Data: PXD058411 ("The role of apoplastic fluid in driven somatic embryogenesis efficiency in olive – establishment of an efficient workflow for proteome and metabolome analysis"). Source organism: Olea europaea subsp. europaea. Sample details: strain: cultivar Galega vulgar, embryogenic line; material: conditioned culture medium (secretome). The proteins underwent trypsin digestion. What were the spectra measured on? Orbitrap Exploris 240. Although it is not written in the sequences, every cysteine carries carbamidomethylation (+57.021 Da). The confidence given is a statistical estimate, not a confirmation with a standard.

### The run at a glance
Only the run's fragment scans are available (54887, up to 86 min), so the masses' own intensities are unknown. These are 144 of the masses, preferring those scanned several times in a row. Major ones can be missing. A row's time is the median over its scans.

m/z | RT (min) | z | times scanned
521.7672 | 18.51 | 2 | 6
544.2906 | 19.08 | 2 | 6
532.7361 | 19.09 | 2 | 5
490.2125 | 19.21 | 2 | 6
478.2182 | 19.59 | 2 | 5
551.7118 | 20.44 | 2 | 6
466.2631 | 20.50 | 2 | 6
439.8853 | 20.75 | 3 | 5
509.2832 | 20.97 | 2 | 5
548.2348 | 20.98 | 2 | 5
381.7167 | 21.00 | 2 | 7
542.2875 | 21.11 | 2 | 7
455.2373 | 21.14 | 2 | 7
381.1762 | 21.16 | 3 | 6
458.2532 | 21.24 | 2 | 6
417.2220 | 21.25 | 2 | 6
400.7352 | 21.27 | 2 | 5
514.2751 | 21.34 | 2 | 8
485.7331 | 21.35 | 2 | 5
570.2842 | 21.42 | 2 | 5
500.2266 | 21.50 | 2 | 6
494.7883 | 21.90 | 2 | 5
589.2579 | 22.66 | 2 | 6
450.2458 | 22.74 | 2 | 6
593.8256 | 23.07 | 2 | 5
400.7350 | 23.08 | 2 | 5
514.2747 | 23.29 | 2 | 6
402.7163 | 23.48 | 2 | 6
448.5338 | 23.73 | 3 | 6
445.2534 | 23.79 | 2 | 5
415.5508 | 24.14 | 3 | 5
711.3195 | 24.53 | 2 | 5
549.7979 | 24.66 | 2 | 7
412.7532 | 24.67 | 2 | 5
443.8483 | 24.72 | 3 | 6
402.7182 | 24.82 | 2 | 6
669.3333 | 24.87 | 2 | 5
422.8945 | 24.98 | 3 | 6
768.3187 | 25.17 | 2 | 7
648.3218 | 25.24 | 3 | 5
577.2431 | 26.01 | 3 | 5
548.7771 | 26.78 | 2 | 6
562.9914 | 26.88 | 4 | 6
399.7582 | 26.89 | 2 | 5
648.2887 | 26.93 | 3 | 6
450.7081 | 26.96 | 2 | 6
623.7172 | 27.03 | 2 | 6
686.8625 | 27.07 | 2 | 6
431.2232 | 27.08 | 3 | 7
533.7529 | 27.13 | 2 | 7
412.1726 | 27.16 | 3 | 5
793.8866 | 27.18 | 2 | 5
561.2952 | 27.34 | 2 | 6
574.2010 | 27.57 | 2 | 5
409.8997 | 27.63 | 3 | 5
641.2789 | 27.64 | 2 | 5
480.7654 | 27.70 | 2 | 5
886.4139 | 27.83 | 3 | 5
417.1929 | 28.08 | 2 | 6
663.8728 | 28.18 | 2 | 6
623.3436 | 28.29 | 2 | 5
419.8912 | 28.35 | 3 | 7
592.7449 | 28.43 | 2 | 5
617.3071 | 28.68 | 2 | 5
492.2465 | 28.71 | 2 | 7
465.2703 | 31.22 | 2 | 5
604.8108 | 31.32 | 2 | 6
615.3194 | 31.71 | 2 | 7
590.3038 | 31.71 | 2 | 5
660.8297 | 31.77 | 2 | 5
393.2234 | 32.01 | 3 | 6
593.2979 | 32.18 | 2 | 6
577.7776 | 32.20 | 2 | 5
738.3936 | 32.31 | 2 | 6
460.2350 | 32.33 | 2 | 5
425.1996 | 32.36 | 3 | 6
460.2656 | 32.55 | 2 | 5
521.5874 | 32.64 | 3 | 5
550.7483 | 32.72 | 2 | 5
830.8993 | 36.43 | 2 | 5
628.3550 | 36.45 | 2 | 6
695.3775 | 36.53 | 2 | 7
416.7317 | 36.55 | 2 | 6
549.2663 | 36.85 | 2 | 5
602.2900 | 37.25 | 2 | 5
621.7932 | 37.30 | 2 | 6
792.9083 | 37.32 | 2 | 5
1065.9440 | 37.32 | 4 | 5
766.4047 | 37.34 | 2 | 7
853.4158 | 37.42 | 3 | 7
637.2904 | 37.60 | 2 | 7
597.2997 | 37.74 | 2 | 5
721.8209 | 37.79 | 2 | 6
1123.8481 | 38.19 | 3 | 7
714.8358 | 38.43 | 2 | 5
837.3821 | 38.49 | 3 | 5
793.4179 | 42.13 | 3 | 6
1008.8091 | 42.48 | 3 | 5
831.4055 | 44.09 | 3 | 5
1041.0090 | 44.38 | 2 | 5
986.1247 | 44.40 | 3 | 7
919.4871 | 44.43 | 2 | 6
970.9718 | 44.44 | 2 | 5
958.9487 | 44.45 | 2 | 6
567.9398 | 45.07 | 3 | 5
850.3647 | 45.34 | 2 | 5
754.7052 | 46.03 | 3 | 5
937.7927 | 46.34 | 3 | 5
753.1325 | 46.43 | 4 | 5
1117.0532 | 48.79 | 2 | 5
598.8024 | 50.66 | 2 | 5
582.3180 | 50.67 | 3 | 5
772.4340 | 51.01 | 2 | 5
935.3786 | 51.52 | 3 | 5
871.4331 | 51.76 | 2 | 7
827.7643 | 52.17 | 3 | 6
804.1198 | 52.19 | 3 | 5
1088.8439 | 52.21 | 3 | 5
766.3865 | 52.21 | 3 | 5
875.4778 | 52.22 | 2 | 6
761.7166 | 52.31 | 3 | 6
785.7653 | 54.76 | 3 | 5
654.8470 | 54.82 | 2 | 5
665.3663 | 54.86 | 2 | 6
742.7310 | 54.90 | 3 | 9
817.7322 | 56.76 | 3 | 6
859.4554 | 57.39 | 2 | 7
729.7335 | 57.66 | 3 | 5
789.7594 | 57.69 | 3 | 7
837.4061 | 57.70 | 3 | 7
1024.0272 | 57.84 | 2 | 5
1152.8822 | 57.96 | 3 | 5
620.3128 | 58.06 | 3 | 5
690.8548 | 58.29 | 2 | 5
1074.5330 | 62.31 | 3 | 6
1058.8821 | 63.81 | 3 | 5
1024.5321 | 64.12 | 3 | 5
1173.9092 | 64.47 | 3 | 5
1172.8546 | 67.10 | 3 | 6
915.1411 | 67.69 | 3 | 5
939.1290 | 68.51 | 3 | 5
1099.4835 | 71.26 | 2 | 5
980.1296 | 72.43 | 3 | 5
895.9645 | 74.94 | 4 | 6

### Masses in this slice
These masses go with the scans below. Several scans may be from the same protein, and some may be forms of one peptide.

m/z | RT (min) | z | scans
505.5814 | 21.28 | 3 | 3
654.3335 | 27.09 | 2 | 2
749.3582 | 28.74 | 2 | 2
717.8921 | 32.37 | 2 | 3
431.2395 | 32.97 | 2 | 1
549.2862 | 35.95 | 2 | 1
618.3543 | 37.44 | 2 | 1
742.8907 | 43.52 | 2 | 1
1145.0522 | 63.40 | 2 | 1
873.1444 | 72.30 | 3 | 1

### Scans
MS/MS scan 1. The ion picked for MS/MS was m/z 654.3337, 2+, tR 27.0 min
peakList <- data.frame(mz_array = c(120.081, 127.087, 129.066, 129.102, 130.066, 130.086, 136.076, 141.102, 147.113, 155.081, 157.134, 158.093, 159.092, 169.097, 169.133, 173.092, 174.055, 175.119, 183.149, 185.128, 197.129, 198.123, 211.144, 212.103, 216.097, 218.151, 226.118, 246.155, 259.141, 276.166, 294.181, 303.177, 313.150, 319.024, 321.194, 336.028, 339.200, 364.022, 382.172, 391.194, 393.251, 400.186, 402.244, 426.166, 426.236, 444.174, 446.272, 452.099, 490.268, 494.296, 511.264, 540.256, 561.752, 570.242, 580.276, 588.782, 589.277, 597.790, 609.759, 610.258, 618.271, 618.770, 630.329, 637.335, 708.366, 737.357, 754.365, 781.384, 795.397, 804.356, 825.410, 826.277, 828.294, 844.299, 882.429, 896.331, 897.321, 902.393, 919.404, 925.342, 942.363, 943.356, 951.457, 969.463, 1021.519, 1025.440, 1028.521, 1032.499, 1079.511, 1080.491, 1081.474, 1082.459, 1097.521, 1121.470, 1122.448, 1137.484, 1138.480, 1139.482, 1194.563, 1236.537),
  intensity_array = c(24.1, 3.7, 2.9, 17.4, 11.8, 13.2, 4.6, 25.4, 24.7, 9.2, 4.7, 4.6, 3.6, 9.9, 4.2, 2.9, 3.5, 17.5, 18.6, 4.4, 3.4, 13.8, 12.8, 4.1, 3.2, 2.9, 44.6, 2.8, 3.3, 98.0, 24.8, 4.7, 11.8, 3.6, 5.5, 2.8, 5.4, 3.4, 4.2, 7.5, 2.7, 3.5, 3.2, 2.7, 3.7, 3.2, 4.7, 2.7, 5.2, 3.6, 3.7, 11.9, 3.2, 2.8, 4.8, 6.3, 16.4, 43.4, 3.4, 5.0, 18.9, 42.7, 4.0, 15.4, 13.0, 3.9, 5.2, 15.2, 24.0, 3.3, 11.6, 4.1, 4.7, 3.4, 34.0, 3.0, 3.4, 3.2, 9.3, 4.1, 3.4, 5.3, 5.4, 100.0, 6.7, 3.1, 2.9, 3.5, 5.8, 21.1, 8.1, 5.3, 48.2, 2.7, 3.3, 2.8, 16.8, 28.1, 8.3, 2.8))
Call: LPQSSSAFVDTR (high)
Source protein: Receptor-like serine/threonine-protein kinase (OLEA9_A044358, A0A8S0SM42)
Peaks accounted for:
mz,ion
175.119,y1
276.166,y2
391.194,y3
637.335,y5
708.366,y6
795.397,y7
882.429,y8
969.463,y9
1097.521,y10
597.790,y11^2+
211.144,b2
339.200,b3
426.236,b4
1032.499,b10
158.093,y1-NH3
259.141,y2-NH3
951.457,y9-H2O
1079.511,y10-H2O
1080.491,y10-NH3
540.256,y10-H2O^2+
588.782,y11-H2O^2+
589.277,y11-NH3^2+
321.194,b3-H2O
183.149,a2
198.123,internal-PQ-CO
216.097,internal-QS
226.118,internal-PQ
313.150,internal-PQS
120.081,imm. F

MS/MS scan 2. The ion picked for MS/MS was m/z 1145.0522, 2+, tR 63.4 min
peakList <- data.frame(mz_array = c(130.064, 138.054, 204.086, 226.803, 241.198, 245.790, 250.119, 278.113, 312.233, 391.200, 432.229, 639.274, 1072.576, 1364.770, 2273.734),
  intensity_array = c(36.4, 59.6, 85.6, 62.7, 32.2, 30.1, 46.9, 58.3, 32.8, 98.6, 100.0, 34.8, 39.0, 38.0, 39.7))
Call: NYLWQSFDYPTDTLLPGMK (low)
Source protein: Receptor-like serine/threonine-protein kinase (OLEA9_A044358, A0A8S0SM42), if the peptide is right
Peaks accounted for:
mz,ion
432.229,y4
1072.576,y10
278.113,b2
391.200,b3
250.119,a2

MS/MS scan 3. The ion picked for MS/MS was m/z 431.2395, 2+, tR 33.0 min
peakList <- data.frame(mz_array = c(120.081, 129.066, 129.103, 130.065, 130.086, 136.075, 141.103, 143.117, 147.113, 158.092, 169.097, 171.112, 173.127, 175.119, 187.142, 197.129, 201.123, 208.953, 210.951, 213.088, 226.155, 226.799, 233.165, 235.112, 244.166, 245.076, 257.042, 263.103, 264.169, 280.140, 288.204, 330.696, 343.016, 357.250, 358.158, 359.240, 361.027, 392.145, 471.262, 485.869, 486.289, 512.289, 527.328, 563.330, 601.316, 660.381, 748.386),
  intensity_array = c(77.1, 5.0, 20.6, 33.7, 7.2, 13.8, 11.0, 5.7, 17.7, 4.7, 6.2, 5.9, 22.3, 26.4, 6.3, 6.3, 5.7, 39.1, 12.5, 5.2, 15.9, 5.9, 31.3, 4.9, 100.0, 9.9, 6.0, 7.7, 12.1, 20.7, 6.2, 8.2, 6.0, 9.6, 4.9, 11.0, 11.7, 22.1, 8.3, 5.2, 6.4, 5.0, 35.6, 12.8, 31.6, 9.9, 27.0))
Call: LFDELPK (fairly high)
Source protein: Thiamine pyrophosphokinase (OLEA9_A060261, A0A8S0QZU0)
Peaks accounted for:
mz,ion
147.113,y1
244.166,y2
357.250,y3
486.289,y4
601.316,y5
748.386,y6
129.103,y1-H2O
130.086,y1-NH3
226.155,y2-H2O
233.165,a2
245.076,internal-DE
263.103,internal-FD
358.158,internal-DEL
392.145,internal-FDE
120.081,imm. F

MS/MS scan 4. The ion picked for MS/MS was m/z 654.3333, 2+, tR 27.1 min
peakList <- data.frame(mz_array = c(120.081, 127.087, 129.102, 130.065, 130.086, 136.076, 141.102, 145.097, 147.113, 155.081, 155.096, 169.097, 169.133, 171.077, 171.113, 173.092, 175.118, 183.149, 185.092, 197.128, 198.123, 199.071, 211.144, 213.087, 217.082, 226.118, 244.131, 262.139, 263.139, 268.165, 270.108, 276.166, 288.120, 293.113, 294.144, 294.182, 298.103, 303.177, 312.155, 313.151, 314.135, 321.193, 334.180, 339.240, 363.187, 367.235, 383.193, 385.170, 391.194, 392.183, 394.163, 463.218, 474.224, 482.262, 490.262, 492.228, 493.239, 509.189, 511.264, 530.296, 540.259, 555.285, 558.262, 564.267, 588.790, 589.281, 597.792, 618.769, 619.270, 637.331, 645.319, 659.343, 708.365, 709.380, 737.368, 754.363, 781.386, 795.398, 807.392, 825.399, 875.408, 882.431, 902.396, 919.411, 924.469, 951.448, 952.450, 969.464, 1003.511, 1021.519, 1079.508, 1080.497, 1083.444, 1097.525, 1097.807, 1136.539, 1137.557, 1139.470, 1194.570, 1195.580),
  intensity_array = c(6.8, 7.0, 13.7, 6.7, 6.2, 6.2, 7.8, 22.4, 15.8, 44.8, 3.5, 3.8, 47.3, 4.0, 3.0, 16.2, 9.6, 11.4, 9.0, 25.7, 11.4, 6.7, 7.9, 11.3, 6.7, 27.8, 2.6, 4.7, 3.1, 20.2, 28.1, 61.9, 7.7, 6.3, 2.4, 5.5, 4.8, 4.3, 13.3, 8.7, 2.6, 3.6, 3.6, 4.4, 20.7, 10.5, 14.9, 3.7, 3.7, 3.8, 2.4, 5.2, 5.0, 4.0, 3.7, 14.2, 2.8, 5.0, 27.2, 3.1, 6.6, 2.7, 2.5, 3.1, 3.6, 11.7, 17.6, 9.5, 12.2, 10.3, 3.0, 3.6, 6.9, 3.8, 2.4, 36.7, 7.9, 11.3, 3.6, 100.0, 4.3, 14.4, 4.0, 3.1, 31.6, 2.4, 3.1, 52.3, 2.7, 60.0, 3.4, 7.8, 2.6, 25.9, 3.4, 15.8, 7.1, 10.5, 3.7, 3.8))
Same precursor as scan 1 and at about the same time. The peaks in common include that scan's y3, y5, y6, y7, y8, y9, y10 and y11^2+.
Call: LPQSSSAFVDTR (high)
Source protein: Receptor-like serine/threonine-protein kinase (OLEA9_A044358, A0A8S0SM42)
Peaks accounted for:
mz,ion
175.118,y1
276.166,y2
391.194,y3
490.262,y4
637.331,y5
708.365,y6
795.398,y7
882.431,y8
969.464,y9
1097.525,y10
1194.570,y11
597.792,y11^2+
211.144,b2
951.448,y9-H2O
1079.508,y10-H2O
1080.497,y10-NH3
540.259,y10-H2O^2+
588.790,y11-H2O^2+
589.281,y11-NH3^2+
321.193,b3-H2O
183.149,a2
313.151,internal-PQS
463.218,internal-FVDT
120.081,imm. F
1195.580,y11 iso1

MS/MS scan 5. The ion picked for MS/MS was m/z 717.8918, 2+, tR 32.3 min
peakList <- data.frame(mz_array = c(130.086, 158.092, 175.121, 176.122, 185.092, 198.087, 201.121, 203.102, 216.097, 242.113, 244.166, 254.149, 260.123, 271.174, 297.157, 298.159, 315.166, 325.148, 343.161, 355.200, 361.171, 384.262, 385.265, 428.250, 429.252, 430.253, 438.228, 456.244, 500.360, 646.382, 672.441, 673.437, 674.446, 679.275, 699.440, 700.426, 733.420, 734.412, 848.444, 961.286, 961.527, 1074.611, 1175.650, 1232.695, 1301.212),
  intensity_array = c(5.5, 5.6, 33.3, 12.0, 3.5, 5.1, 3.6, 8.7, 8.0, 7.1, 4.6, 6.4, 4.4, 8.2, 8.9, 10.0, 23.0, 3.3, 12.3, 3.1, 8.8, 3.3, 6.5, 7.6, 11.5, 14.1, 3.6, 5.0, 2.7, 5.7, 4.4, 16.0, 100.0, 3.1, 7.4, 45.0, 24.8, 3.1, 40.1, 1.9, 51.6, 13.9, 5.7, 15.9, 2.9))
Call: TTGTIIDSGTVITR (high)
Source protein: Protein ASPARTIC PROTEASE IN GUARD CELL 1 (OLEA9_A079503, A0A8S0T5P0)
Peaks accounted for:
mz,ion
175.121,y1
646.382,y6
733.420,y7
848.444,y8
961.527,y9
1074.611,y10
1175.650,y11
203.102,b2
260.123,b3
361.171,b4
158.092,y1-NH3
185.092,b2-H2O
242.113,b3-H2O
343.161,b4-H2O
456.244,b5-H2O
201.121,internal-TV

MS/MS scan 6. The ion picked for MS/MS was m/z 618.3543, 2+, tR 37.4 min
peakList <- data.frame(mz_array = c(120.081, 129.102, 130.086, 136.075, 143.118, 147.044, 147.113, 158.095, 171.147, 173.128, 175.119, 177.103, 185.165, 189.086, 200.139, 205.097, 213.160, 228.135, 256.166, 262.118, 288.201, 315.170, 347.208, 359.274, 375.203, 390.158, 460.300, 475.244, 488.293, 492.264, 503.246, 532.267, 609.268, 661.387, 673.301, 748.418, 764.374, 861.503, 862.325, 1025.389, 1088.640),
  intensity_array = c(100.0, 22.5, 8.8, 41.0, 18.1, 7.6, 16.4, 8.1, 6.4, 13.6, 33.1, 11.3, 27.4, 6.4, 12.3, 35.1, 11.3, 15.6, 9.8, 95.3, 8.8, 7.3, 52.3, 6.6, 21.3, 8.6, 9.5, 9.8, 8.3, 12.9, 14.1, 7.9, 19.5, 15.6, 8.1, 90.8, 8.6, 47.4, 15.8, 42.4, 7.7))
Call: FGGLISTSNIVK (high)
Source protein: Thiamine pyrophosphokinase (OLEA9_A060261, A0A8S0QZU0)
Peaks accounted for:
mz,ion
147.113,y1
661.387,y6
748.418,y7
861.503,y8
1088.640,y11
205.097,b2
262.118,b3
375.203,b4
488.293,b5
129.102,y1-H2O
130.086,y1-NH3
177.103,a2
347.208,a4
185.165,internal-IV-CO
189.086,internal-ST
200.139,internal-NI-CO
213.160,internal-IV
228.135,internal-NI
120.081,imm. F

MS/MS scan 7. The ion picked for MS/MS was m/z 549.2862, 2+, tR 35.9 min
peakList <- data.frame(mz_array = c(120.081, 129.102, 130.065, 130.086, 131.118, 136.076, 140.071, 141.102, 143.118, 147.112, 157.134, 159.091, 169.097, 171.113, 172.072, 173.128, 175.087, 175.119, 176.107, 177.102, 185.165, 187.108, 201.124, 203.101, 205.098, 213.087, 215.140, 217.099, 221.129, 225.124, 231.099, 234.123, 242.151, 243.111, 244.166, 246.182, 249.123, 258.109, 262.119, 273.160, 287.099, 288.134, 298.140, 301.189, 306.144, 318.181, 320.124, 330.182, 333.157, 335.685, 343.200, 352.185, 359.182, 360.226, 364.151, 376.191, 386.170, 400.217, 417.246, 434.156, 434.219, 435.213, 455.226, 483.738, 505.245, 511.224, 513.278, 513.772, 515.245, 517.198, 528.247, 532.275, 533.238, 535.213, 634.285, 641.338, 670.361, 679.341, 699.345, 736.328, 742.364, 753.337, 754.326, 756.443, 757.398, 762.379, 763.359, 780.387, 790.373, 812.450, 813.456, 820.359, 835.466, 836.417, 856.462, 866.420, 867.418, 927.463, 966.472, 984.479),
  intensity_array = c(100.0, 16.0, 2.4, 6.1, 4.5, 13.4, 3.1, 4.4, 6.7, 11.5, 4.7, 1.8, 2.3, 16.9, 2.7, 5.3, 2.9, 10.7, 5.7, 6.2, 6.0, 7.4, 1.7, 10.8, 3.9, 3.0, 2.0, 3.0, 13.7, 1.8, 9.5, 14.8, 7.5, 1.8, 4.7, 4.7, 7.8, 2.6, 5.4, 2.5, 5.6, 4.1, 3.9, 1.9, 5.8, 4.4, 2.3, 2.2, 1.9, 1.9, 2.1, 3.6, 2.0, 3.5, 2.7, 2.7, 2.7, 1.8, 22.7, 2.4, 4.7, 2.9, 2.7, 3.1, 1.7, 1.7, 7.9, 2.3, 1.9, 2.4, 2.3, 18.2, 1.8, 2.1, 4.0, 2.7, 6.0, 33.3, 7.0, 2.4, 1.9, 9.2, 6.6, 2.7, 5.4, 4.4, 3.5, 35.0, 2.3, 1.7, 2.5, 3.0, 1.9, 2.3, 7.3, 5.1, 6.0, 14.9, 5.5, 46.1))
Call: IGFTFDGNVK (high)
Source protein: Protein ASPARTIC PROTEASE IN GUARD CELL 1 (OLEA9_A079503, A0A8S0T5P0)
Peaks accounted for:
mz,ion
147.112,y1
246.182,y2
360.226,y3
417.246,y4
532.275,y5
679.341,y6
780.387,y7
927.463,y8
984.479,y9
171.113,b2
318.181,b3
129.102,y1-H2O
130.086,y1-NH3
343.200,y3-NH3
400.217,y4-NH3
515.245,y5-NH3
762.379,y7-H2O
763.359,y7-NH3
455.226,y8-H2O^2+
966.472,y9-H2O
483.738,y9-H2O^2+
143.118,a2
172.072,internal-GN
177.102,internal-GF-CO
205.098,internal-GF
221.129,internal-FT-CO
249.123,internal-FT
287.099,internal-DGN
288.134,internal-GFT-H2O
306.144,internal-GFT
320.124,internal-FDG
364.151,internal-TFD
386.170,internal-DGNV
120.081,imm. F

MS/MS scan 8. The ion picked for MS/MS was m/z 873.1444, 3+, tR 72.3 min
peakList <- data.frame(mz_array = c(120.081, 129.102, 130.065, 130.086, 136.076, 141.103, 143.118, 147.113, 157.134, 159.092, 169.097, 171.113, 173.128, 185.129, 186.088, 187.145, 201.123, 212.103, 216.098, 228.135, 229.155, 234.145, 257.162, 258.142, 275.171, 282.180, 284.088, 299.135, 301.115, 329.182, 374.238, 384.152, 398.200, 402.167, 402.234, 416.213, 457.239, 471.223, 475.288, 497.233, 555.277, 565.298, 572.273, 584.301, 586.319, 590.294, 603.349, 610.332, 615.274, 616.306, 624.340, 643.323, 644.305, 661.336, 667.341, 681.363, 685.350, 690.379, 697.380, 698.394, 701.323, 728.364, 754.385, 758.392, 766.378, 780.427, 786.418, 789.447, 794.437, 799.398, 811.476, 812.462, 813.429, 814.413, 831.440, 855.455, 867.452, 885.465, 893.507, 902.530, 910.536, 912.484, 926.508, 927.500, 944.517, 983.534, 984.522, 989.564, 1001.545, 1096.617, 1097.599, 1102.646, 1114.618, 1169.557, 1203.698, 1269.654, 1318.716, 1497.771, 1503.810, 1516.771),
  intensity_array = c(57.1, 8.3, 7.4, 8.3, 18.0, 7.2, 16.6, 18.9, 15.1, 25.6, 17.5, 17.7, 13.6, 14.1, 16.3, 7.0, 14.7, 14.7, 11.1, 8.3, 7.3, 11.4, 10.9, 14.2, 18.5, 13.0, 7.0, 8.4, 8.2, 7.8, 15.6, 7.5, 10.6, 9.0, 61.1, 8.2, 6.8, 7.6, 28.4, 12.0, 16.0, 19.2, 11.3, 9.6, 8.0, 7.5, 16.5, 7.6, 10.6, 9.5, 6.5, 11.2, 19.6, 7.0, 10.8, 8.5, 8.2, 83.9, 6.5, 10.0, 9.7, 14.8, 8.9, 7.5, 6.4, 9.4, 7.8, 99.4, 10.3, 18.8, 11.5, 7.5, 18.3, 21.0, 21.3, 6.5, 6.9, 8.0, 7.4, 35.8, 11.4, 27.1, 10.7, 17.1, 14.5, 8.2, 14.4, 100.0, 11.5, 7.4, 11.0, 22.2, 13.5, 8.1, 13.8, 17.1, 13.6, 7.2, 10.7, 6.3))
Call: GLFGNTAGILGLGQDTLSIVSQTVQK (high)
Source protein: Protein ASPARTIC PROTEASE IN GUARD CELL 1 (OLEA9_A079503, A0A8S0T5P0)
Peaks accounted for:
mz,ion
147.113,y1
275.171,y2
374.238,y3
475.288,y4
603.349,y5
690.379,y6
789.447,y7
902.530,y8
989.564,y9
1102.646,y10
1203.698,y11
1318.716,y12
1503.810,y14
171.113,b2
590.294,b6
661.336,b7
831.440,b9
944.517,b10
1001.545,b11
1114.618,b12
129.102,y1-H2O
130.086,y1-NH3
257.162,y2-H2O
258.142,y2-NH3
586.319,y5-NH3
572.273,b6-H2O
643.323,b7-H2O
644.305,b7-NH3
701.323,b8-NH3
813.429,b9-H2O
814.413,b9-NH3
926.508,b10-H2O
927.500,b10-NH3
983.534,b11-H2O
984.522,b11-NH3
1096.617,b12-H2O
1097.599,b12-NH3
1497.771,b16-H2O
143.118,a2
173.128,internal-LS-CO
186.088,internal-GQ
201.123,internal-LS
216.098,internal-NT
228.135,internal-VQ
301.115,internal-GQD
329.182,internal-QTV
416.213,internal-VSQT
457.239,internal-QTVQ
120.081,imm. F

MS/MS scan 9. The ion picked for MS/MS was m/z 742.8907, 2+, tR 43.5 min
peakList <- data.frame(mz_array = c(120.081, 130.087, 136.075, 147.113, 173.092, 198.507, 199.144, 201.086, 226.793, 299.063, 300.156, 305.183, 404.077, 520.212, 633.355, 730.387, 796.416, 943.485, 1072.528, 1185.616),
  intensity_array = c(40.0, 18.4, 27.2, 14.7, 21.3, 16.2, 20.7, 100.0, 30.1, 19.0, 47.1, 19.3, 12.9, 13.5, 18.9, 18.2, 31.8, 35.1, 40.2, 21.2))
Call: AEVLEFYTNLGTK (high)
Source protein: Thiamine pyrophosphokinase (OLEA9_A060261, A0A8S0QZU0)
Peaks accounted for:
mz,ion
147.113,y1
305.183,y3
633.355,y6
796.416,y7
943.485,y8
1072.528,y9
1185.616,y10
201.086,b2
300.156,b3
130.087,y1-NH3
173.092,a2
120.081,imm. F
136.075,imm. Y

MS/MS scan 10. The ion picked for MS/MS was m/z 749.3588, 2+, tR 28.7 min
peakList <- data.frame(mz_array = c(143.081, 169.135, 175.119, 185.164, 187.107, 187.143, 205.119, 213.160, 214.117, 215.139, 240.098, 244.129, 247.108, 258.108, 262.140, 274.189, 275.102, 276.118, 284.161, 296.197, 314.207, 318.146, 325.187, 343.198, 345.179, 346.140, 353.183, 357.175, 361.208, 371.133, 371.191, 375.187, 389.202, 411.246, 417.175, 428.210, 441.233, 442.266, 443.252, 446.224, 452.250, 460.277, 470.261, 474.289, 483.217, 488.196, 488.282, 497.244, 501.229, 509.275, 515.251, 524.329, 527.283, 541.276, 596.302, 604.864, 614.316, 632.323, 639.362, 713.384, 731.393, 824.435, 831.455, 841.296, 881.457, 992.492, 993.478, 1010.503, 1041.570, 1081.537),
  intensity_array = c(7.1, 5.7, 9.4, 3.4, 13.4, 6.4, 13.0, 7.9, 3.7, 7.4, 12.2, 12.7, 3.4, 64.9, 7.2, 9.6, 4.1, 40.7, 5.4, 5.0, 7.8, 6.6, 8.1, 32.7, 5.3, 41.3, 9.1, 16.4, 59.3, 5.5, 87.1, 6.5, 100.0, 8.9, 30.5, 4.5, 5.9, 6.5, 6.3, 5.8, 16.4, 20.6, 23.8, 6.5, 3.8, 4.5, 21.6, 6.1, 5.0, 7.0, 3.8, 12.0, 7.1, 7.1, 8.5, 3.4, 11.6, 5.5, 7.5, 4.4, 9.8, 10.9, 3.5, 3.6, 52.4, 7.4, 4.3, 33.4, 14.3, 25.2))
Call: [Gln->pyro-Glu]-QYAAAEGGQDLHVR (high)
Source protein: Receptor-like serine/threonine-protein kinase (OLEA9_A044358, A0A8S0SM42)
Peaks accounted for:
mz,ion
175.119,y1
274.189,y2
411.246,y3
524.329,y4
639.362,y5
824.435,y7
881.457,y8
441.233,y8^2+
1010.503,y9
1081.537,y10
541.276,y10^2+
275.102,b2
346.140,b3
417.175,b4
992.492,y9-H2O
993.478,y9-NH3
497.244,y9-NH3^2+
247.108,a2
318.146,a3
214.117,internal-AAA
240.098,internal-AEG-H2O
258.108,internal-AEG
357.175,internal-QDL

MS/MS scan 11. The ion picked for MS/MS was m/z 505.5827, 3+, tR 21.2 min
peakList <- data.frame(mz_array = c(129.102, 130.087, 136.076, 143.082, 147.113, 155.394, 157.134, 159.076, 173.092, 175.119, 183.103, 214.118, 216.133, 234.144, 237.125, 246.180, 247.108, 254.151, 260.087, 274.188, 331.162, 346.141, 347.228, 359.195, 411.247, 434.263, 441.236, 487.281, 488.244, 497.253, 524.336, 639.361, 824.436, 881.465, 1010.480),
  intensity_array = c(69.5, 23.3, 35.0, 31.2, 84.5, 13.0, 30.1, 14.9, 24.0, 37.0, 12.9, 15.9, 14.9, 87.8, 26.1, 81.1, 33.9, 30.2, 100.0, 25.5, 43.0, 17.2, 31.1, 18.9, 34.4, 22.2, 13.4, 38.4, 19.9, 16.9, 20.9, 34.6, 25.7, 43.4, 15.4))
Against scan 10, the neutral mass is about 17.02 Da heavier. Shared peaks include scan 10's y1, y2, y3, y4, y5, y7, y8 and y8^2+.
Call: QYAAAEGGQDLHVR (high)
Source protein: Receptor-like serine/threonine-protein kinase (OLEA9_A044358, A0A8S0SM42)
Peaks accounted for:
mz,ion
175.119,y1
274.188,y2
411.247,y3
524.336,y4
639.361,y5
824.436,y7
881.465,y8
441.236,y8^2+
254.151,y4-NH3^2+
346.141,b3-NH3
214.118,internal-AAA
136.076,imm. Y

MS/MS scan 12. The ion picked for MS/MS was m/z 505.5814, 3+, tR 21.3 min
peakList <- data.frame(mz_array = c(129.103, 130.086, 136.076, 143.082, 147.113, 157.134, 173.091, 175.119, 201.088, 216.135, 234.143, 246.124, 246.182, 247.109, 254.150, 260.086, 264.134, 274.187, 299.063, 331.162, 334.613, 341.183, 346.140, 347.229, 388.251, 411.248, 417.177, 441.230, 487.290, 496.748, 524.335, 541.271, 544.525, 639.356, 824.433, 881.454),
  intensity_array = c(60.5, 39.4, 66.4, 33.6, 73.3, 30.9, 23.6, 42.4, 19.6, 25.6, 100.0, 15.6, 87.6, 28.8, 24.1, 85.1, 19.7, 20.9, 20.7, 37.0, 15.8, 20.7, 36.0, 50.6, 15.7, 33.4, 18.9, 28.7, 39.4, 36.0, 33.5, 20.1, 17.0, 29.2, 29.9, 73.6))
The same precursor as scan 11 and at about the same time. Shared peaks include that scan's y1, y2, y3, y4, y5, y7, y8 and y8^2+.
Call: QYAAAEGGQDLHVR (high)
Source protein: Receptor-like serine/threonine-protein kinase (OLEA9_A044358, A0A8S0SM42)
Peaks accounted for:
mz,ion
175.119,y1
274.187,y2
411.248,y3
524.335,y4
639.356,y5
824.433,y7
881.454,y8
441.230,y8^2+
541.271,y10^2+
496.748,y9-H2O^2+
346.140,b3-NH3
417.177,b4-NH3
264.134,a2
136.076,imm. Y

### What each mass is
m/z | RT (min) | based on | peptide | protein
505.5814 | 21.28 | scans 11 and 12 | QYAAAEGGQDLHVR | Receptor-like serine/threonine-protein kinase (A0A8S0SM42)
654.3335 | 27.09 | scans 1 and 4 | LPQSSSAFVDTR | Receptor-like serine/threonine-protein kinase (A0A8S0SM42)
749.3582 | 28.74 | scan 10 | [Gln->pyro-Glu]-QYAAAEGGQDLHVR | Receptor-like serine/threonine-protein kinase (A0A8S0SM42)
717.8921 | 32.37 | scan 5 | TTGTIIDSGTVITR | Protein ASPARTIC PROTEASE IN GUARD CELL 1 (A0A8S0T5P0)
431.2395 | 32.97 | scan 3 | LFDELPK | Thiamine pyrophosphokinase (A0A8S0QZU0)
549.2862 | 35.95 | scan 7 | IGFTFDGNVK | Protein ASPARTIC PROTEASE IN GUARD CELL 1 (A0A8S0T5P0)
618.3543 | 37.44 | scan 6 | FGGLISTSNIVK | Thiamine pyrophosphokinase (A0A8S0QZU0)
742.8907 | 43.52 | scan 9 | AEVLEFYTNLGTK | Thiamine pyrophosphokinase (A0A8S0QZU0)
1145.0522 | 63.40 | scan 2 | NYLWQSFDYPTDTLLPGMK (uncertain) | Receptor-like serine/threonine-protein kinase (A0A8S0SM42), if the peptide is right
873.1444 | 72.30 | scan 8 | GLFGNTAGILGLGQDTLSIVSQTVQK | Protein ASPARTIC PROTEASE IN GUARD CELL 1 (A0A8S0T5P0)

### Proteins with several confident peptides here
- Scans 1, 4, 10, 11 and 12: 2 peptides of Receptor-like serine/threonine-protein kinase (OLEA9_A044358, A0A8S0SM42). These scans cover residues 358-369 and 412-425 of its 859 residues. Scan 2 may belong here too.
- Scans 3, 6 and 9: 3 peptides of Thiamine pyrophosphokinase (OLEA9_A060261, A0A8S0QZU0). These scans cover residues 58-64, 92-104 and 224-235 of its 256 residues.
- Scans 5, 7 and 8: 3 peptides of Protein ASPARTIC PROTEASE IN GUARD CELL 1 (OLEA9_A079503, A0A8S0T5P0). These scans cover residues 257-282, 350-363 and 410-419 of its 478 residues.